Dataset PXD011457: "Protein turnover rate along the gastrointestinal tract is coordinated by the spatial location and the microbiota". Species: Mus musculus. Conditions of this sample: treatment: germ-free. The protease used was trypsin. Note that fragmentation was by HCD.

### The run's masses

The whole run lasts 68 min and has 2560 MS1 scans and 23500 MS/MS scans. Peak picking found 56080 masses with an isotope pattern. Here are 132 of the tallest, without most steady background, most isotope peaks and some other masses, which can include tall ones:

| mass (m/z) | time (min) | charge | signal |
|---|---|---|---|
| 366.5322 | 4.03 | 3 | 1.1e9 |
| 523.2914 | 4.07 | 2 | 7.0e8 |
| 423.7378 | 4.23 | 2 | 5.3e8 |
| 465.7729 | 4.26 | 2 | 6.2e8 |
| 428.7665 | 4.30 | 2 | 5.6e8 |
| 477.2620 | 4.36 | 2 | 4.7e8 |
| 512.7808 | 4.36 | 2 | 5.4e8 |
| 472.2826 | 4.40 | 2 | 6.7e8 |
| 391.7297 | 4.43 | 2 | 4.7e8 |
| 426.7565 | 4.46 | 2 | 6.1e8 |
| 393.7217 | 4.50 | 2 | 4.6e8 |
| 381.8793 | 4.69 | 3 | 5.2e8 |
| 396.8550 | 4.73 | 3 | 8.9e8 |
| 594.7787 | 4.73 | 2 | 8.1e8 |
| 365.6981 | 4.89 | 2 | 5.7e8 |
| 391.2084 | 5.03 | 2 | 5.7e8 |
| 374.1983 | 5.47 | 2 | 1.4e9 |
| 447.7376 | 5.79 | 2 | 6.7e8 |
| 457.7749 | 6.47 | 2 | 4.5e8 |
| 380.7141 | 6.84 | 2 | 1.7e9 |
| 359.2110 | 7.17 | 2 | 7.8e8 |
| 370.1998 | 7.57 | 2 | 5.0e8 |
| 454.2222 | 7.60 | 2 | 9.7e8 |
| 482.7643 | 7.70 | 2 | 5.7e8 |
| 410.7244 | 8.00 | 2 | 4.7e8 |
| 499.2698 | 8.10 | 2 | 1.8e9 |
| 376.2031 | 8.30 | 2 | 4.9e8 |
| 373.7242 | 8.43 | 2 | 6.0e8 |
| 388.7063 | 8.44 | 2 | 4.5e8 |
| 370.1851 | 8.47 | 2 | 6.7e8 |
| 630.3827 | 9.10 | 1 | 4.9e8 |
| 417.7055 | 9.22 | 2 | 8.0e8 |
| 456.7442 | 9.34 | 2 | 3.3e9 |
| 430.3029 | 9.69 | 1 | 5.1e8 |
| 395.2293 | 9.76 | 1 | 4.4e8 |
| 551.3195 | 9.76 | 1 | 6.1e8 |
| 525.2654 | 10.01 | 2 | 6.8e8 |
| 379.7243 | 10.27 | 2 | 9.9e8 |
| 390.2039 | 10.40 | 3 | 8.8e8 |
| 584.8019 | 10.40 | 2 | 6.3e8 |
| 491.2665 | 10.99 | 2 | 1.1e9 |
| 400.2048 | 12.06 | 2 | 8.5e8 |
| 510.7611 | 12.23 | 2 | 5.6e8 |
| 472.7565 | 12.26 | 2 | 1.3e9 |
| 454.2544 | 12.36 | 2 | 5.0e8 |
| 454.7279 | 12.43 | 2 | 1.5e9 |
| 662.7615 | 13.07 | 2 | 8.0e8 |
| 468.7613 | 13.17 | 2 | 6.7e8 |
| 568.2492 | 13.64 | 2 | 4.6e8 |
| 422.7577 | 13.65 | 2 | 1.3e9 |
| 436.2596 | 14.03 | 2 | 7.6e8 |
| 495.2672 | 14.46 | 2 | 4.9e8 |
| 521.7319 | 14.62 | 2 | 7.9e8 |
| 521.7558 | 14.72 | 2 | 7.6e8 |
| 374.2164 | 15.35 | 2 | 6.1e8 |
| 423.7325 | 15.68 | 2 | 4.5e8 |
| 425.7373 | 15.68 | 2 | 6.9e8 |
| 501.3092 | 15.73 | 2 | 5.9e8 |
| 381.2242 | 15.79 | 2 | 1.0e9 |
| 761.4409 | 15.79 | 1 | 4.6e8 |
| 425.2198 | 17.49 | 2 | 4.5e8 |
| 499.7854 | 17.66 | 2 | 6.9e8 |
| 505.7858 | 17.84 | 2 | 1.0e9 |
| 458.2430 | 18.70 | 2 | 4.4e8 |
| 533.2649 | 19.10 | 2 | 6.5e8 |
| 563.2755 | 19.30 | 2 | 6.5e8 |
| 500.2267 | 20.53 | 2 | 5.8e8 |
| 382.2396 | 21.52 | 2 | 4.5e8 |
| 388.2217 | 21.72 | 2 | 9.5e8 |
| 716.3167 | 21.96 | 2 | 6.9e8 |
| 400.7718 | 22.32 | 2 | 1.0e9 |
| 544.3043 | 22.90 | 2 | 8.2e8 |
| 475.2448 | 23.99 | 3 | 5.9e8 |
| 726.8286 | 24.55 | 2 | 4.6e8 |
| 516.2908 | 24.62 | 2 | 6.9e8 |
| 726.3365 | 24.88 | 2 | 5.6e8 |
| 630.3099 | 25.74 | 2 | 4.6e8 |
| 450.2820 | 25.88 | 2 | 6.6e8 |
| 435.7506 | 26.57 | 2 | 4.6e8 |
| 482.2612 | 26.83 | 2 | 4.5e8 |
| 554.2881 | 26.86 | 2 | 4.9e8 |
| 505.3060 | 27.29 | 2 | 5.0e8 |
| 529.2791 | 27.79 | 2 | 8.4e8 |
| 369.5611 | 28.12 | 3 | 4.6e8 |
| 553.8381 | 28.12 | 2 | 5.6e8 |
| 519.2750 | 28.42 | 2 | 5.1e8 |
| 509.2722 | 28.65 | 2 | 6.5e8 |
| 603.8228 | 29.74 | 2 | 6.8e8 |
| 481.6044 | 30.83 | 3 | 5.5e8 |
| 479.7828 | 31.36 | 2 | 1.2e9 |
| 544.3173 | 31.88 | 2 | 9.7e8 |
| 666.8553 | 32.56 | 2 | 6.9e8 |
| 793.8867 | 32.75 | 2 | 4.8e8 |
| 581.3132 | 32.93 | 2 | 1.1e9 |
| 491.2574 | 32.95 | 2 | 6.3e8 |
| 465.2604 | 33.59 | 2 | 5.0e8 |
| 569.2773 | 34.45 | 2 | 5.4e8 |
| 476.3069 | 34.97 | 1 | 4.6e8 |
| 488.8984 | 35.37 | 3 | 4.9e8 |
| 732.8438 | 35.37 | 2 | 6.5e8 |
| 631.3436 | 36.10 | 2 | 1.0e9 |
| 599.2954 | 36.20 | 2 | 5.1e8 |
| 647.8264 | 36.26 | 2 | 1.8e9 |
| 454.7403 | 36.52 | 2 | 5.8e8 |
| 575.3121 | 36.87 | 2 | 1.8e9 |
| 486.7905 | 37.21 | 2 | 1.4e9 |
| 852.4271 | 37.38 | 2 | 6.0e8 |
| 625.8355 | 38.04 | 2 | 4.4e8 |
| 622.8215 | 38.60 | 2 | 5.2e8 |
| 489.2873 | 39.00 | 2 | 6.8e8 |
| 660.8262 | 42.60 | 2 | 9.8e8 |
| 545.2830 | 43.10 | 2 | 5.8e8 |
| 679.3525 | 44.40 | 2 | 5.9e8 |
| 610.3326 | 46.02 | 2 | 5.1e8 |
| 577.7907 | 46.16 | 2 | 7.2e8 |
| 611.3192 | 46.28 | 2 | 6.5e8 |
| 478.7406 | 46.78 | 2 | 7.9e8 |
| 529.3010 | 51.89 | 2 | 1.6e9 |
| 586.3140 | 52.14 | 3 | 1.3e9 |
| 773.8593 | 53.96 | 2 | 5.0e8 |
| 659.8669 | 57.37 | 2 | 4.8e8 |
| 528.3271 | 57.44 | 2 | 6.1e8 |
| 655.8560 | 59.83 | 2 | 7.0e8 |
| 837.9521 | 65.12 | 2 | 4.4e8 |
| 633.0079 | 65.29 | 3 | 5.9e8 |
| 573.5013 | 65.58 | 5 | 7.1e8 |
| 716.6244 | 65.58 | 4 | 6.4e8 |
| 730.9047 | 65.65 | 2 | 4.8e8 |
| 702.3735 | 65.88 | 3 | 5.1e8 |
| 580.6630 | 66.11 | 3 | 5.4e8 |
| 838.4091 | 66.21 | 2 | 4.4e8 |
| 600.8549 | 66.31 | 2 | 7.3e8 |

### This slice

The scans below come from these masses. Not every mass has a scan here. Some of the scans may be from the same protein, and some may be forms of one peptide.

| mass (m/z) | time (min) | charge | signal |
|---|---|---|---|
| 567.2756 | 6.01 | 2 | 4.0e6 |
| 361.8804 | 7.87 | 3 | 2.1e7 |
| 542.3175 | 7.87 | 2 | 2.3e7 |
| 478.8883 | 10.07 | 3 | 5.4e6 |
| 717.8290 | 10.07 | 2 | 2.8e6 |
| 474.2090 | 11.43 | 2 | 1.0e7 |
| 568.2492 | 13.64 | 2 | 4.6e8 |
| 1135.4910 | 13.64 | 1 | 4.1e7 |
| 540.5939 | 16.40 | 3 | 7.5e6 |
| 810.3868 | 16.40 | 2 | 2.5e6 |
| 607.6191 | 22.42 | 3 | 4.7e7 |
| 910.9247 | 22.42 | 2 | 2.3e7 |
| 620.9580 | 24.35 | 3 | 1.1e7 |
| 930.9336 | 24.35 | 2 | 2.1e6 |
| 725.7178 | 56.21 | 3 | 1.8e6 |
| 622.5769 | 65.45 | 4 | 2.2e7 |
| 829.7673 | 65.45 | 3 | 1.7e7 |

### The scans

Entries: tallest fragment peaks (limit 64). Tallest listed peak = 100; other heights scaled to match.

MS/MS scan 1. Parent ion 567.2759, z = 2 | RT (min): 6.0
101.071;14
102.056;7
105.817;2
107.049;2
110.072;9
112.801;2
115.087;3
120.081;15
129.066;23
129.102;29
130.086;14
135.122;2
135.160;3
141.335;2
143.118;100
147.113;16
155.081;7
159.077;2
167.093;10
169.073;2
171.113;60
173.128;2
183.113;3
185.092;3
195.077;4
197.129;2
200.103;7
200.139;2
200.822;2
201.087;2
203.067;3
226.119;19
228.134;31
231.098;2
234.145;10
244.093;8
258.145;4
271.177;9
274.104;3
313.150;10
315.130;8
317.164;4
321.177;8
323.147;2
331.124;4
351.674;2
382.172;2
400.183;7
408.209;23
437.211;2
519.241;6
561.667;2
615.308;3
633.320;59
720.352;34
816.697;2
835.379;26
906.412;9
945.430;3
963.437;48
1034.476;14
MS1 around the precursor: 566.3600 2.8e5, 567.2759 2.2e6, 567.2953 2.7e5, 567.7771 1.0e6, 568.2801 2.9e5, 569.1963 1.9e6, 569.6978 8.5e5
Putative peptide: VAGADSPQSSSK [secure]
Source protein: Isoleucine--tRNA ligase, mitochondrial (Iars2, Q8BIJ6)
Assignments:
- immonium Q, 101.071
- internal-AG, 129.066
- y1-H2O, 129.102
- y1-NH3, 130.086
- a2, 143.118
- y1, 147.113
- b2, 171.113
- internal-SP, 185.092
- internal-AGA, 200.103
- a3, 200.139
- internal-DS, 203.067
- internal-PQ, 226.119
- b3, 228.134
- y2, 234.145
- internal-GAD, 244.093
- internal-ADS, 274.104
- internal-SPQ, 313.150
- internal-AGAD, 315.130
- y6(2+), 317.164
- y3, 321.177
- internal-GADS, 331.124
- y7-H2O(2+), 351.674
- internal-SPQS, 400.183
- y4, 408.209
- y5-NH3, 519.241
- y6-H2O, 615.308
- y6, 633.320
- y7, 720.352
- y8, 835.379
- y9, 906.412
- y10-H2O, 945.430
- y10, 963.437
- y11, 1034.476

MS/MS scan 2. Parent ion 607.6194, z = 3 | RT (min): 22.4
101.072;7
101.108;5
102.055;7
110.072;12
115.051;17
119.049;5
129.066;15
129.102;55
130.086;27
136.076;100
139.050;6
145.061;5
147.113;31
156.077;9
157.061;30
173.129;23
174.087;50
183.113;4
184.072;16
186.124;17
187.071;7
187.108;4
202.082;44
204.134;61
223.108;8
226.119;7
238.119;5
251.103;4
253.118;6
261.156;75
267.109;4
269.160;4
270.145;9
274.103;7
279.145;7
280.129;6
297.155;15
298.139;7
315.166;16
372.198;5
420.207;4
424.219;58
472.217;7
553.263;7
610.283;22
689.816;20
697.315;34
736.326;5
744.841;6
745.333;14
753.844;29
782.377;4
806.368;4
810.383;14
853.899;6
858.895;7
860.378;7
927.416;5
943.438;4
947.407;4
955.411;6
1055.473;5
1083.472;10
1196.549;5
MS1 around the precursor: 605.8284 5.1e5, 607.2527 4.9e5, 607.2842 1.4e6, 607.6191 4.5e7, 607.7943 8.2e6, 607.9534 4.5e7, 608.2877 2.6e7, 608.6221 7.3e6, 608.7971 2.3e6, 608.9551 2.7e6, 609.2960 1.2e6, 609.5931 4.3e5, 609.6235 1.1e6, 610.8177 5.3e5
Putative peptide: NSIQSRTSSYSGEYGGK [secure]
Source protein: Zymogen granule membrane protein 16 (Zg16, Q8K0C5)
Assignments:
- immonium Q, 101.072
- immonium K, 101.108
- immonium E, 102.055
- internal-GG, 115.051
- y1-H2O, 129.102
- y1-NH3, 130.086
- immonium Y, 136.076
- internal-SG, 145.061
- y1, 147.113
- a2, 174.087
- b2-H2O, 184.072
- y2-H2O, 186.124
- internal-GE, 187.071
- y2-NH3, 187.108
- b2, 202.082
- y2, 204.134
- internal-SY-CO, 223.108
- internal-SY, 251.103
- y3, 261.156
- internal-SGE, 274.103
- b3-H2O, 297.155
- b3-NH3, 298.139
- b3, 315.166
- internal-QSR, 372.198
- y4, 424.219
- y5, 553.263
- y6, 610.283
- y13(2+), 689.816
- y7, 697.315
- y14-H2O(2+), 744.841
- y14-NH3(2+), 745.333
- y14(2+), 753.844
- y15(2+), 810.383
- y16(2+), 853.899
- y8, 860.378
- y9, 947.407

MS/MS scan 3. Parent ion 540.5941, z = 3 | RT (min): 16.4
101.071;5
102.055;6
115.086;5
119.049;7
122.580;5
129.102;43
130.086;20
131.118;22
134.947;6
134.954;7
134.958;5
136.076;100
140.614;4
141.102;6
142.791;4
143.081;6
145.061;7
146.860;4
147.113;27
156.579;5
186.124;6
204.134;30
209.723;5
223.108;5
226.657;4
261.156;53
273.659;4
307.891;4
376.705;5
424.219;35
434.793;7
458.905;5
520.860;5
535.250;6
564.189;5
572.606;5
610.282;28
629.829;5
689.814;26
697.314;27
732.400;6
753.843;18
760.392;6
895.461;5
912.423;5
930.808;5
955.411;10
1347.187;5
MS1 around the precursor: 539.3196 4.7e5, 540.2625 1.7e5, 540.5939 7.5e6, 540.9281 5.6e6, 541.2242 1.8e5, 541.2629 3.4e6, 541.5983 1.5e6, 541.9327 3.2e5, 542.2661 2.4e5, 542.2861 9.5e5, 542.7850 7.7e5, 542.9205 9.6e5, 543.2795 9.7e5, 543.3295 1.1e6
Compared with scan 2, this peptide measures about 201.08 Da lighter. The peaks in common include that scan's y1, y2, y3, y4, y6, y7, y13(2+) and y14(2+).
Putative peptide: IQSRTSSYSGEYGGK [secure]
Source protein: Zymogen granule membrane protein 16 (Zg16, Q8K0C5)
Assignments:
- immonium Q, 101.071
- immonium E, 102.055
- y1-H2O, 129.102
- y1-NH3, 130.086
- immonium Y, 136.076
- internal-SG, 145.061
- y1, 147.113
- y2-H2O, 186.124
- y2, 204.134
- y3, 261.156
- y4, 424.219
- y5-H2O, 535.250
- y6, 610.282
- y13(2+), 689.814
- y7, 697.314
- a7, 732.400
- y14(2+), 753.843
- b7, 760.392

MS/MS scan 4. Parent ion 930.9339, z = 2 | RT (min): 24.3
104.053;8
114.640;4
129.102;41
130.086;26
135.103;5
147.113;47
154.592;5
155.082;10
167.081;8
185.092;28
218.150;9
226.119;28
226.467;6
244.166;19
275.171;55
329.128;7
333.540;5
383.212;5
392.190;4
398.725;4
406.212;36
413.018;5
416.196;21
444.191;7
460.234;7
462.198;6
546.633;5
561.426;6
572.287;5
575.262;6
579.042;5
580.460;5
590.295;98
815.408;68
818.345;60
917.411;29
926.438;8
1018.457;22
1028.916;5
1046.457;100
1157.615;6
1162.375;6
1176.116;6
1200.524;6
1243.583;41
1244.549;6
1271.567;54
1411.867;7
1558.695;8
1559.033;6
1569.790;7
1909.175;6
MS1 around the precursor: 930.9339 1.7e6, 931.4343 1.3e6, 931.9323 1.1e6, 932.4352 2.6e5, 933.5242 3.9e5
Putative peptide: MTARDQDVEPGAPSMGAK [secure]
Source protein: Bifunctional glutamate/proline--tRNA ligase (Eprs1, Q8CGC7)
Assignments:
- immonium M, 104.053
- y1-H2O, 129.102
- y1-NH3, 130.086
- y1, 147.113
- internal-PG, 155.082
- internal-PS-H2O, 167.081
- internal-PS, 185.092
- y2, 218.150
- internal-PGA, 226.119
- y3, 275.171
- y4, 406.212
- internal-PSMGA, 444.191
- b4, 460.234
- y6-H2O, 572.287
- b5, 575.262
- y6, 590.295
- y9, 815.408
- b7, 818.345
- b8, 917.411
- y10-H2O, 926.438
- a9, 1018.457
- b9, 1046.457
- b11, 1200.524
- b12, 1271.567

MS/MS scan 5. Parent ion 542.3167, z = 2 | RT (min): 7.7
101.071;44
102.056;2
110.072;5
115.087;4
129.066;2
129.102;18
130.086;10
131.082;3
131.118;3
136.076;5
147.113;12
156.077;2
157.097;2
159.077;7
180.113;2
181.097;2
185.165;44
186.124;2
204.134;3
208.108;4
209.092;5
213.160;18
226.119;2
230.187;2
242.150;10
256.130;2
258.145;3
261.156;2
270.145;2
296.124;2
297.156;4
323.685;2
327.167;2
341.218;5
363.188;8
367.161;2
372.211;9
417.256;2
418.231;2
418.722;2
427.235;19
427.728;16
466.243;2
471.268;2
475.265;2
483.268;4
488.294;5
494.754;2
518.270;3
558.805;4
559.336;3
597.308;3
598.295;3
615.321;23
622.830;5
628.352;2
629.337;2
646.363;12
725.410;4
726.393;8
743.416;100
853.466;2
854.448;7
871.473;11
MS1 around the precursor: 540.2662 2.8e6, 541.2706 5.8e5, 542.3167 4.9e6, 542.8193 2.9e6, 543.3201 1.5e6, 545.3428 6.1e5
Putative peptide: VLQPSAARNK [secure]
Source protein: Major vault protein (Mvp, Q9EQK5)
Assignments:
- immonium Q, 101.071
- y1-H2O, 129.102
- y1-NH3, 130.086
- internal-SA-CO, 131.082
- y1, 147.113
- internal-SA, 159.077
- a2, 185.165
- b2, 213.160
- internal-QP, 226.119
- internal-LQ, 242.150
- internal-PSA, 256.130
- y2, 261.156
- y6(2+), 323.685
- internal-PSAA, 327.167
- b3, 341.218
- y7(2+), 372.211
- y3, 417.256
- y8-H2O(2+), 427.235
- y8-NH3(2+), 427.728
- y4-NH3, 471.268
- internal-PSAAR, 483.268
- y4, 488.294
- y5, 559.336
- internal-PSAARN, 597.308
- y6-H2O, 628.352
- y6-NH3, 629.337
- y6, 646.363
- y7-H2O, 725.410
- y7-NH3, 726.393
- y7, 743.416
- y8-H2O, 853.466
- y8-NH3, 854.448
- y8, 871.473

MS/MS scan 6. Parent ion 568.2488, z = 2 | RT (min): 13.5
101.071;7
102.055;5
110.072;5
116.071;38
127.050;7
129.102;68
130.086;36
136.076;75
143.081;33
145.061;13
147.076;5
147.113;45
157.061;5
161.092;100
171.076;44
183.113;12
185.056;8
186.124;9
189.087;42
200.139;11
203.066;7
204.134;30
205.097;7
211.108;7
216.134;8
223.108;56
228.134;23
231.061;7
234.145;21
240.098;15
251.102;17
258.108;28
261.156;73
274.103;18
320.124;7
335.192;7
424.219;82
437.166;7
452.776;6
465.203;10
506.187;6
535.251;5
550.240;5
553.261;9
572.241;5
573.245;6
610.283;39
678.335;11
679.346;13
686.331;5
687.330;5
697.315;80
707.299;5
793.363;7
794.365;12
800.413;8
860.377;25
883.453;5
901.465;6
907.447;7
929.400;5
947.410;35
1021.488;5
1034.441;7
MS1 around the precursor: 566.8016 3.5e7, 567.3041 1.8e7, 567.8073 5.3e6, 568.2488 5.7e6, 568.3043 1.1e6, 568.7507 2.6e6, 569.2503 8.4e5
Relative to scan 3, the neutral mass is about 484.28 Da lighter. Shared peaks include scan 3's y1, y2, y3, y4, y6 and y7.
Putative peptide: TSSYSGEYGGK [secure]
Source protein: Zymogen granule membrane protein 16 (Zg16, Q8K0C5)
Assignments:
- immonium E, 102.055
- internal-SG-H2O, 127.050
- y1-H2O, 129.102
- y1-NH3, 130.086
- immonium Y, 136.076
- internal-SG, 145.061
- y1, 147.113
- a2, 161.092
- b2-H2O, 171.076
- y2-H2O, 186.124
- b2, 189.087
- y2, 204.134
- internal-SY-CO, 223.108
- internal-SY, 251.102
- b3-H2O, 258.108
- y3, 261.156
- internal-SGE, 274.103
- y4, 424.219
- internal-YSGE, 437.166
- y9-H2O(2+), 465.203
- y5-H2O, 535.251
- y5, 553.261
- y6, 610.283
- y7, 697.315
- y8, 860.377
- y9-H2O, 929.400
- y9, 947.410
- y10, 1034.441

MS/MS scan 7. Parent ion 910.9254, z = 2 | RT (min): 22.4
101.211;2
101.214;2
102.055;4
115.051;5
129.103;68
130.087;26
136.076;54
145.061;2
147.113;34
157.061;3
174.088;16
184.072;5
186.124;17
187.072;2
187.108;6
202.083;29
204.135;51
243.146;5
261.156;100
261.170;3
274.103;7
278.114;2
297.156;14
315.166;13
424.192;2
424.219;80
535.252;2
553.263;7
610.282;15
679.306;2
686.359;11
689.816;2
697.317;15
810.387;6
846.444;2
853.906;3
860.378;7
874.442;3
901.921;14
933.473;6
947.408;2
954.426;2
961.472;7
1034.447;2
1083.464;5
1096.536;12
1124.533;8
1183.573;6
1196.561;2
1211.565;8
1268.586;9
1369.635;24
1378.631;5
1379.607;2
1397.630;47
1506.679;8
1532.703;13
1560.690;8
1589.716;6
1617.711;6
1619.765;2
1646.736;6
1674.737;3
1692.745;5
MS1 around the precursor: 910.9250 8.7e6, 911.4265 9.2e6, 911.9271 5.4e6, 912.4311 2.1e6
Same neutral mass as scan 2, at another charge and at about the same time. Shared peaks include scan 2's y5, y6, y7, y8, y9, y13(2+), y15(2+) and y16(2+).
Putative peptide: NSIQSRTSSYSGEYGGK [secure]
Source protein: Zymogen granule membrane protein 16 (Zg16, Q8K0C5)
Assignments:
- immonium E, 102.055
- internal-GG, 115.051
- y1-H2O, 129.103
- y1-NH3, 130.087
- immonium Y, 136.076
- internal-SG, 145.061
- y1, 147.113
- a2, 174.088
- b2-H2O, 184.072
- y2-H2O, 186.124
- internal-GE, 187.072
- y2-NH3, 187.108
- b2, 202.083
- y2, 204.135
- y3-H2O, 243.146
- y3, 261.156
- internal-SGE, 274.103
- internal-YGG, 278.114
- b3-H2O, 297.156
- b3, 315.166
- y4, 424.219
- y5-H2O, 535.252
- y5, 553.263
- y6, 610.282
- y7-H2O, 679.306
- b6, 686.359
- y13(2+), 689.816
- y7, 697.317
- y15(2+), 810.387
- a8, 846.444
- y16(2+), 853.906
- y8, 860.378
- b8, 874.442
- p-H2O(2+), 901.921
- a9, 933.473
- y9, 947.408
- b9, 961.472
- y10, 1034.447
- a10, 1096.536
- b10, 1124.533
- a11, 1183.573
- b11, 1211.565
- b12, 1268.586
- a13, 1369.635
- y13, 1378.631
- b13, 1397.630
- y14, 1506.679
- a14, 1532.703
- b14, 1560.690
- a15, 1589.716
- b15, 1617.711
- y15, 1619.765
- a16, 1646.736
- b16, 1674.737

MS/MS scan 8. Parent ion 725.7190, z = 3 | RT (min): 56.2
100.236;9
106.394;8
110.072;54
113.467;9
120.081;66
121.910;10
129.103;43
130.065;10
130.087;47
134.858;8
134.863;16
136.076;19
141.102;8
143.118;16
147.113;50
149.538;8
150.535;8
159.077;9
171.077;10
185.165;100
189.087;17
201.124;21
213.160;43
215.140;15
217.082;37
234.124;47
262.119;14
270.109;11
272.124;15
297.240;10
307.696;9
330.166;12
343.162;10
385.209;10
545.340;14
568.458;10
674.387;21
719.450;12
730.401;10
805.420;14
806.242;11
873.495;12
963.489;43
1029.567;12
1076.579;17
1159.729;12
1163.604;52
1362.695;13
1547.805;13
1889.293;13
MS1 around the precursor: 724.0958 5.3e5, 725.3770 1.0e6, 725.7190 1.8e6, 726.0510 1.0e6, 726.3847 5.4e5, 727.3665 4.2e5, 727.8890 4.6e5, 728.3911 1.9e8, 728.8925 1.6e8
Putative peptide: VLSELGVDAQSLSAMEIREK [probable]
Source protein: Isoleucine--tRNA ligase, mitochondrial (Iars2, Q8BIJ6)
Assignments:
- y1-H2O, 129.103
- y1-NH3, 130.087
- y1, 147.113
- a2, 185.165
- b2, 213.160
- internal-GVD, 272.124
- internal-LSE, 330.166
- internal-GVDA, 343.162
- internal-LGVD, 385.209
- y4, 545.340
- y5, 674.387
- y6, 805.420
- y8, 963.489
- y9, 1076.579
- y10, 1163.604
- y12, 1362.695

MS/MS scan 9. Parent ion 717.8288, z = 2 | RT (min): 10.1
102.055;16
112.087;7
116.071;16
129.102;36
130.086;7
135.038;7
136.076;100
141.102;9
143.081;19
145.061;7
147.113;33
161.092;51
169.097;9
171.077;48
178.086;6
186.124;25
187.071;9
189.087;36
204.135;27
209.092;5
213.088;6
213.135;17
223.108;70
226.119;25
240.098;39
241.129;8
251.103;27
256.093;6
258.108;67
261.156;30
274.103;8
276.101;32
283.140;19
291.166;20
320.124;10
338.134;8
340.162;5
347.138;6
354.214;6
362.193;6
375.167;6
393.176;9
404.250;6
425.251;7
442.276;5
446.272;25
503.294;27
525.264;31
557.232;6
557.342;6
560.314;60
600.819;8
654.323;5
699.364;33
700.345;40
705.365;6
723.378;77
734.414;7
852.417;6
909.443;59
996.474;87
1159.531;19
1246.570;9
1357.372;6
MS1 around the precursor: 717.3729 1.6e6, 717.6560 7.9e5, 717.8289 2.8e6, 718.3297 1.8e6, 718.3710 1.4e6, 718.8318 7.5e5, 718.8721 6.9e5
Relative to scan 6, this peptide measures about 299.16 Da heavier. Recurring here: scan 6's b2, y1, y2 and y3. Shifted by that mass: that scan's y4 to 723.378 (y7 here), y5 to 852.417 (y8 here), y6 to 909.443 (y9 here), y7 to 996.474 (y10 here), y8 to 1159.531 (y11 here).
Putative peptide: TSSYSGEYGGK[Carbamidomethyl]GGK [probable]
Source protein: Zymogen granule membrane protein 16 (Zg16, Q8K0C5)
Assignments:
- immonium E, 102.055
- y1-H2O, 129.102
- y1-NH3, 130.086
- immonium Y, 136.076
- internal-SG, 145.061
- y1, 147.113
- a2, 161.092
- b2-H2O, 171.077
- y2-H2O, 186.124
- internal-GE, 187.071
- b2, 189.087
- y2, 204.135
- internal-SY-CO, 223.108
- internal-SY, 251.103
- internal-SGE-H2O, 256.093
- b3-H2O, 258.108
- y3, 261.156
- internal-SGE, 274.103
- internal-SSY-H2O, 320.124
- internal-SSY, 338.134
- y7(2+), 362.193
- y4, 446.272
- y5, 503.294
- y6, 560.314
- y7, 723.378
- y8, 852.417
- y9, 909.443
- y10, 996.474
- y11, 1159.531
- y12, 1246.570

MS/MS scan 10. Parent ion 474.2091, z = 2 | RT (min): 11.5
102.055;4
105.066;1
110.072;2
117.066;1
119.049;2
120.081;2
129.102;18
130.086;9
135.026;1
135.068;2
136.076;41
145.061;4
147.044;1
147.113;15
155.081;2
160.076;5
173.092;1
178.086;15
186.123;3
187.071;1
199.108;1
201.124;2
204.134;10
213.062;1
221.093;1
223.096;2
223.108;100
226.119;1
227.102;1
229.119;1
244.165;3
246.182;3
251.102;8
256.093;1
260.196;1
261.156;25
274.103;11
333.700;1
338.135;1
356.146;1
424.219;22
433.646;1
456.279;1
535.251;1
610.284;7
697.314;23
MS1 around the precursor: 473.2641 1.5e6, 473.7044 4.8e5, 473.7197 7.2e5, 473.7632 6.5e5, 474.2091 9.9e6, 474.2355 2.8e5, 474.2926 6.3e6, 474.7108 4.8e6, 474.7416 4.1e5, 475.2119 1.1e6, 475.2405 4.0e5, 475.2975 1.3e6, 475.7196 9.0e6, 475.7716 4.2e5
Against scan 6, the neutral mass is about 188.08 Da lighter. Recurring here: scan 6's y1, y2, y3, y4, y6 and y7.
Putative peptide: SYSGEYGGK [secure]
Source protein: Zymogen granule membrane protein 16 (Zg16, Q8K0C5)
Assignments:
- immonium E, 102.055
- internal-SG-CO, 117.066
- y1-H2O, 129.102
- y1-NH3, 130.086
- immonium Y, 136.076
- internal-SG, 145.061
- y1, 147.113
- y2-H2O, 186.123
- internal-GE, 187.071
- y2, 204.134
- internal-YG, 221.093
- a2, 223.108
- b2, 251.102
- internal-SGE-H2O, 256.093
- y3, 261.156
- internal-SGE, 274.103
- b3, 338.135
- y4, 424.219
- y5-H2O, 535.251
- y6, 610.284
- y7, 697.314

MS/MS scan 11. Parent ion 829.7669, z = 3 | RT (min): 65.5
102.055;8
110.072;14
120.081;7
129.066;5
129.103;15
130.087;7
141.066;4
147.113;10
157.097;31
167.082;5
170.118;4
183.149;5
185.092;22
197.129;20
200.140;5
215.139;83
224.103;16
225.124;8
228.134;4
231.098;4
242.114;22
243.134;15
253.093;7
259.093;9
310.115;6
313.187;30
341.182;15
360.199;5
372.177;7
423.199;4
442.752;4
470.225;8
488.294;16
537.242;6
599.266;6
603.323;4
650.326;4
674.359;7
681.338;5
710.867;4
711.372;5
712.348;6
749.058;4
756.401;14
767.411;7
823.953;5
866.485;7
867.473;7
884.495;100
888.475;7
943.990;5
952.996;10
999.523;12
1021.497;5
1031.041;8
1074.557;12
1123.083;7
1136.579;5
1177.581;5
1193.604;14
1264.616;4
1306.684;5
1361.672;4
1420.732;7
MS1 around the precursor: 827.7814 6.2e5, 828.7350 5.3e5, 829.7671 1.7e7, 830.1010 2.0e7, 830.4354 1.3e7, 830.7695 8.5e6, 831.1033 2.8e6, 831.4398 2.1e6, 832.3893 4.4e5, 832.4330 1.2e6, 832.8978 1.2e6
Putative peptide: ELPSGVEELLNLGHDPLADRGQK [secure]
Source protein: Major vault protein (Mvp, Q9EQK5)
Assignments:
- a1, 102.055
- immonium H, 110.072
- y1-H2O, 129.103
- y1-NH3, 130.087
- y1, 147.113
- internal-GV, 157.097
- internal-PS-H2O, 167.082
- internal-PS, 185.092
- internal-LN-CO, 200.140
- a2, 215.139
- internal-PSG-H2O, 224.103
- b2-H2O, 225.124
- internal-LN, 228.134
- internal-EE-CO, 231.098
- internal-PSG, 242.114
- b2, 243.134
- internal-HD, 253.093
- internal-EE, 259.093
- internal-GHD, 310.115
- internal-PSGV, 341.182
- internal-EEL, 372.177
- internal-LGHD, 423.199
- y8(2+), 442.752
- internal-PSGVE, 470.225
- y4, 488.294
- internal-PSGVEE, 599.266
- y5, 603.323
- y6, 674.359
- y13(2+), 710.867
- y13(2+) isotope, 711.372
- b7, 712.348
- y21(3+), 749.058
- y14(2+), 767.411
- y15(2+), 823.953
- y8-H2O, 866.485
- y8-NH3, 867.473
- y8, 884.495
- y16(2+), 888.475
- y17-H2O(2+), 943.990
- y17(2+), 952.996
- y9, 999.523
- y19(2+), 1031.041
- y20(2+), 1074.557
- y21(2+), 1123.083
- y10, 1136.579
- y11, 1193.604
- y12, 1306.684
- y13, 1420.732

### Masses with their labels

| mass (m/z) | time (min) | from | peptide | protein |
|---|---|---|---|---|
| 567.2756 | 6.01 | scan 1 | VAGADSPQSSSK | Iars2 |
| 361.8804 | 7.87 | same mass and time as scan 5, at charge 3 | VLQPSAARNK | Mvp |
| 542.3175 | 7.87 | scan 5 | VLQPSAARNK | Mvp |
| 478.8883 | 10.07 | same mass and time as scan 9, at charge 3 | TSSYSGEYGGK[Carbamidomethyl]GGK | Zg16 |
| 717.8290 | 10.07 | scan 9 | TSSYSGEYGGK[Carbamidomethyl]GGK | Zg16 |
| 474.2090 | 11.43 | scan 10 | SYSGEYGGK | Zg16 |
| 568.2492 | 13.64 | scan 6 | TSSYSGEYGGK | Zg16 |
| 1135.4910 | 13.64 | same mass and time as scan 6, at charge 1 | TSSYSGEYGGK | Zg16 |
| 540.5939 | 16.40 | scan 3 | IQSRTSSYSGEYGGK | Zg16 |
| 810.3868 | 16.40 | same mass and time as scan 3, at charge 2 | IQSRTSSYSGEYGGK | Zg16 |
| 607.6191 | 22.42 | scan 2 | NSIQSRTSSYSGEYGGK | Zg16 |
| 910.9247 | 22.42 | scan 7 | NSIQSRTSSYSGEYGGK | Zg16 |
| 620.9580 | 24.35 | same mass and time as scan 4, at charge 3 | MTARDQDVEPGAPSMGAK | Eprs1 |
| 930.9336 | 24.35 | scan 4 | MTARDQDVEPGAPSMGAK | Eprs1 |
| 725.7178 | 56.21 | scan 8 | VLSELGVDAQSLSAMEIREK | Iars2 |
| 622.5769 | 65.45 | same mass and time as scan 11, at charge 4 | ELPSGVEELLNLGHDPLADRGQK | Mvp |
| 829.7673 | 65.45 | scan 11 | ELPSGVEELLNLGHDPLADRGQK | Mvp |

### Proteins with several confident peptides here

- Scans 1 and 8: 2 peptides of Isoleucine--tRNA ligase, mitochondrial (Iars2, Q8BIJ6). These scans cover residues 45-56 and 164-183 of its 1012 residues.
- Scans 2, 3, 6, 7, 9 and 10: 5 peptides of Zymogen granule membrane protein 16 (Zg16, Q8K0C5). These scans cover residues 17-36 of its 167 residues.
- Scans 5 and 11: 2 peptides of Major vault protein (Mvp, Q9EQK5). These scans cover residues 418-440 and 445-454 of its 861 residues.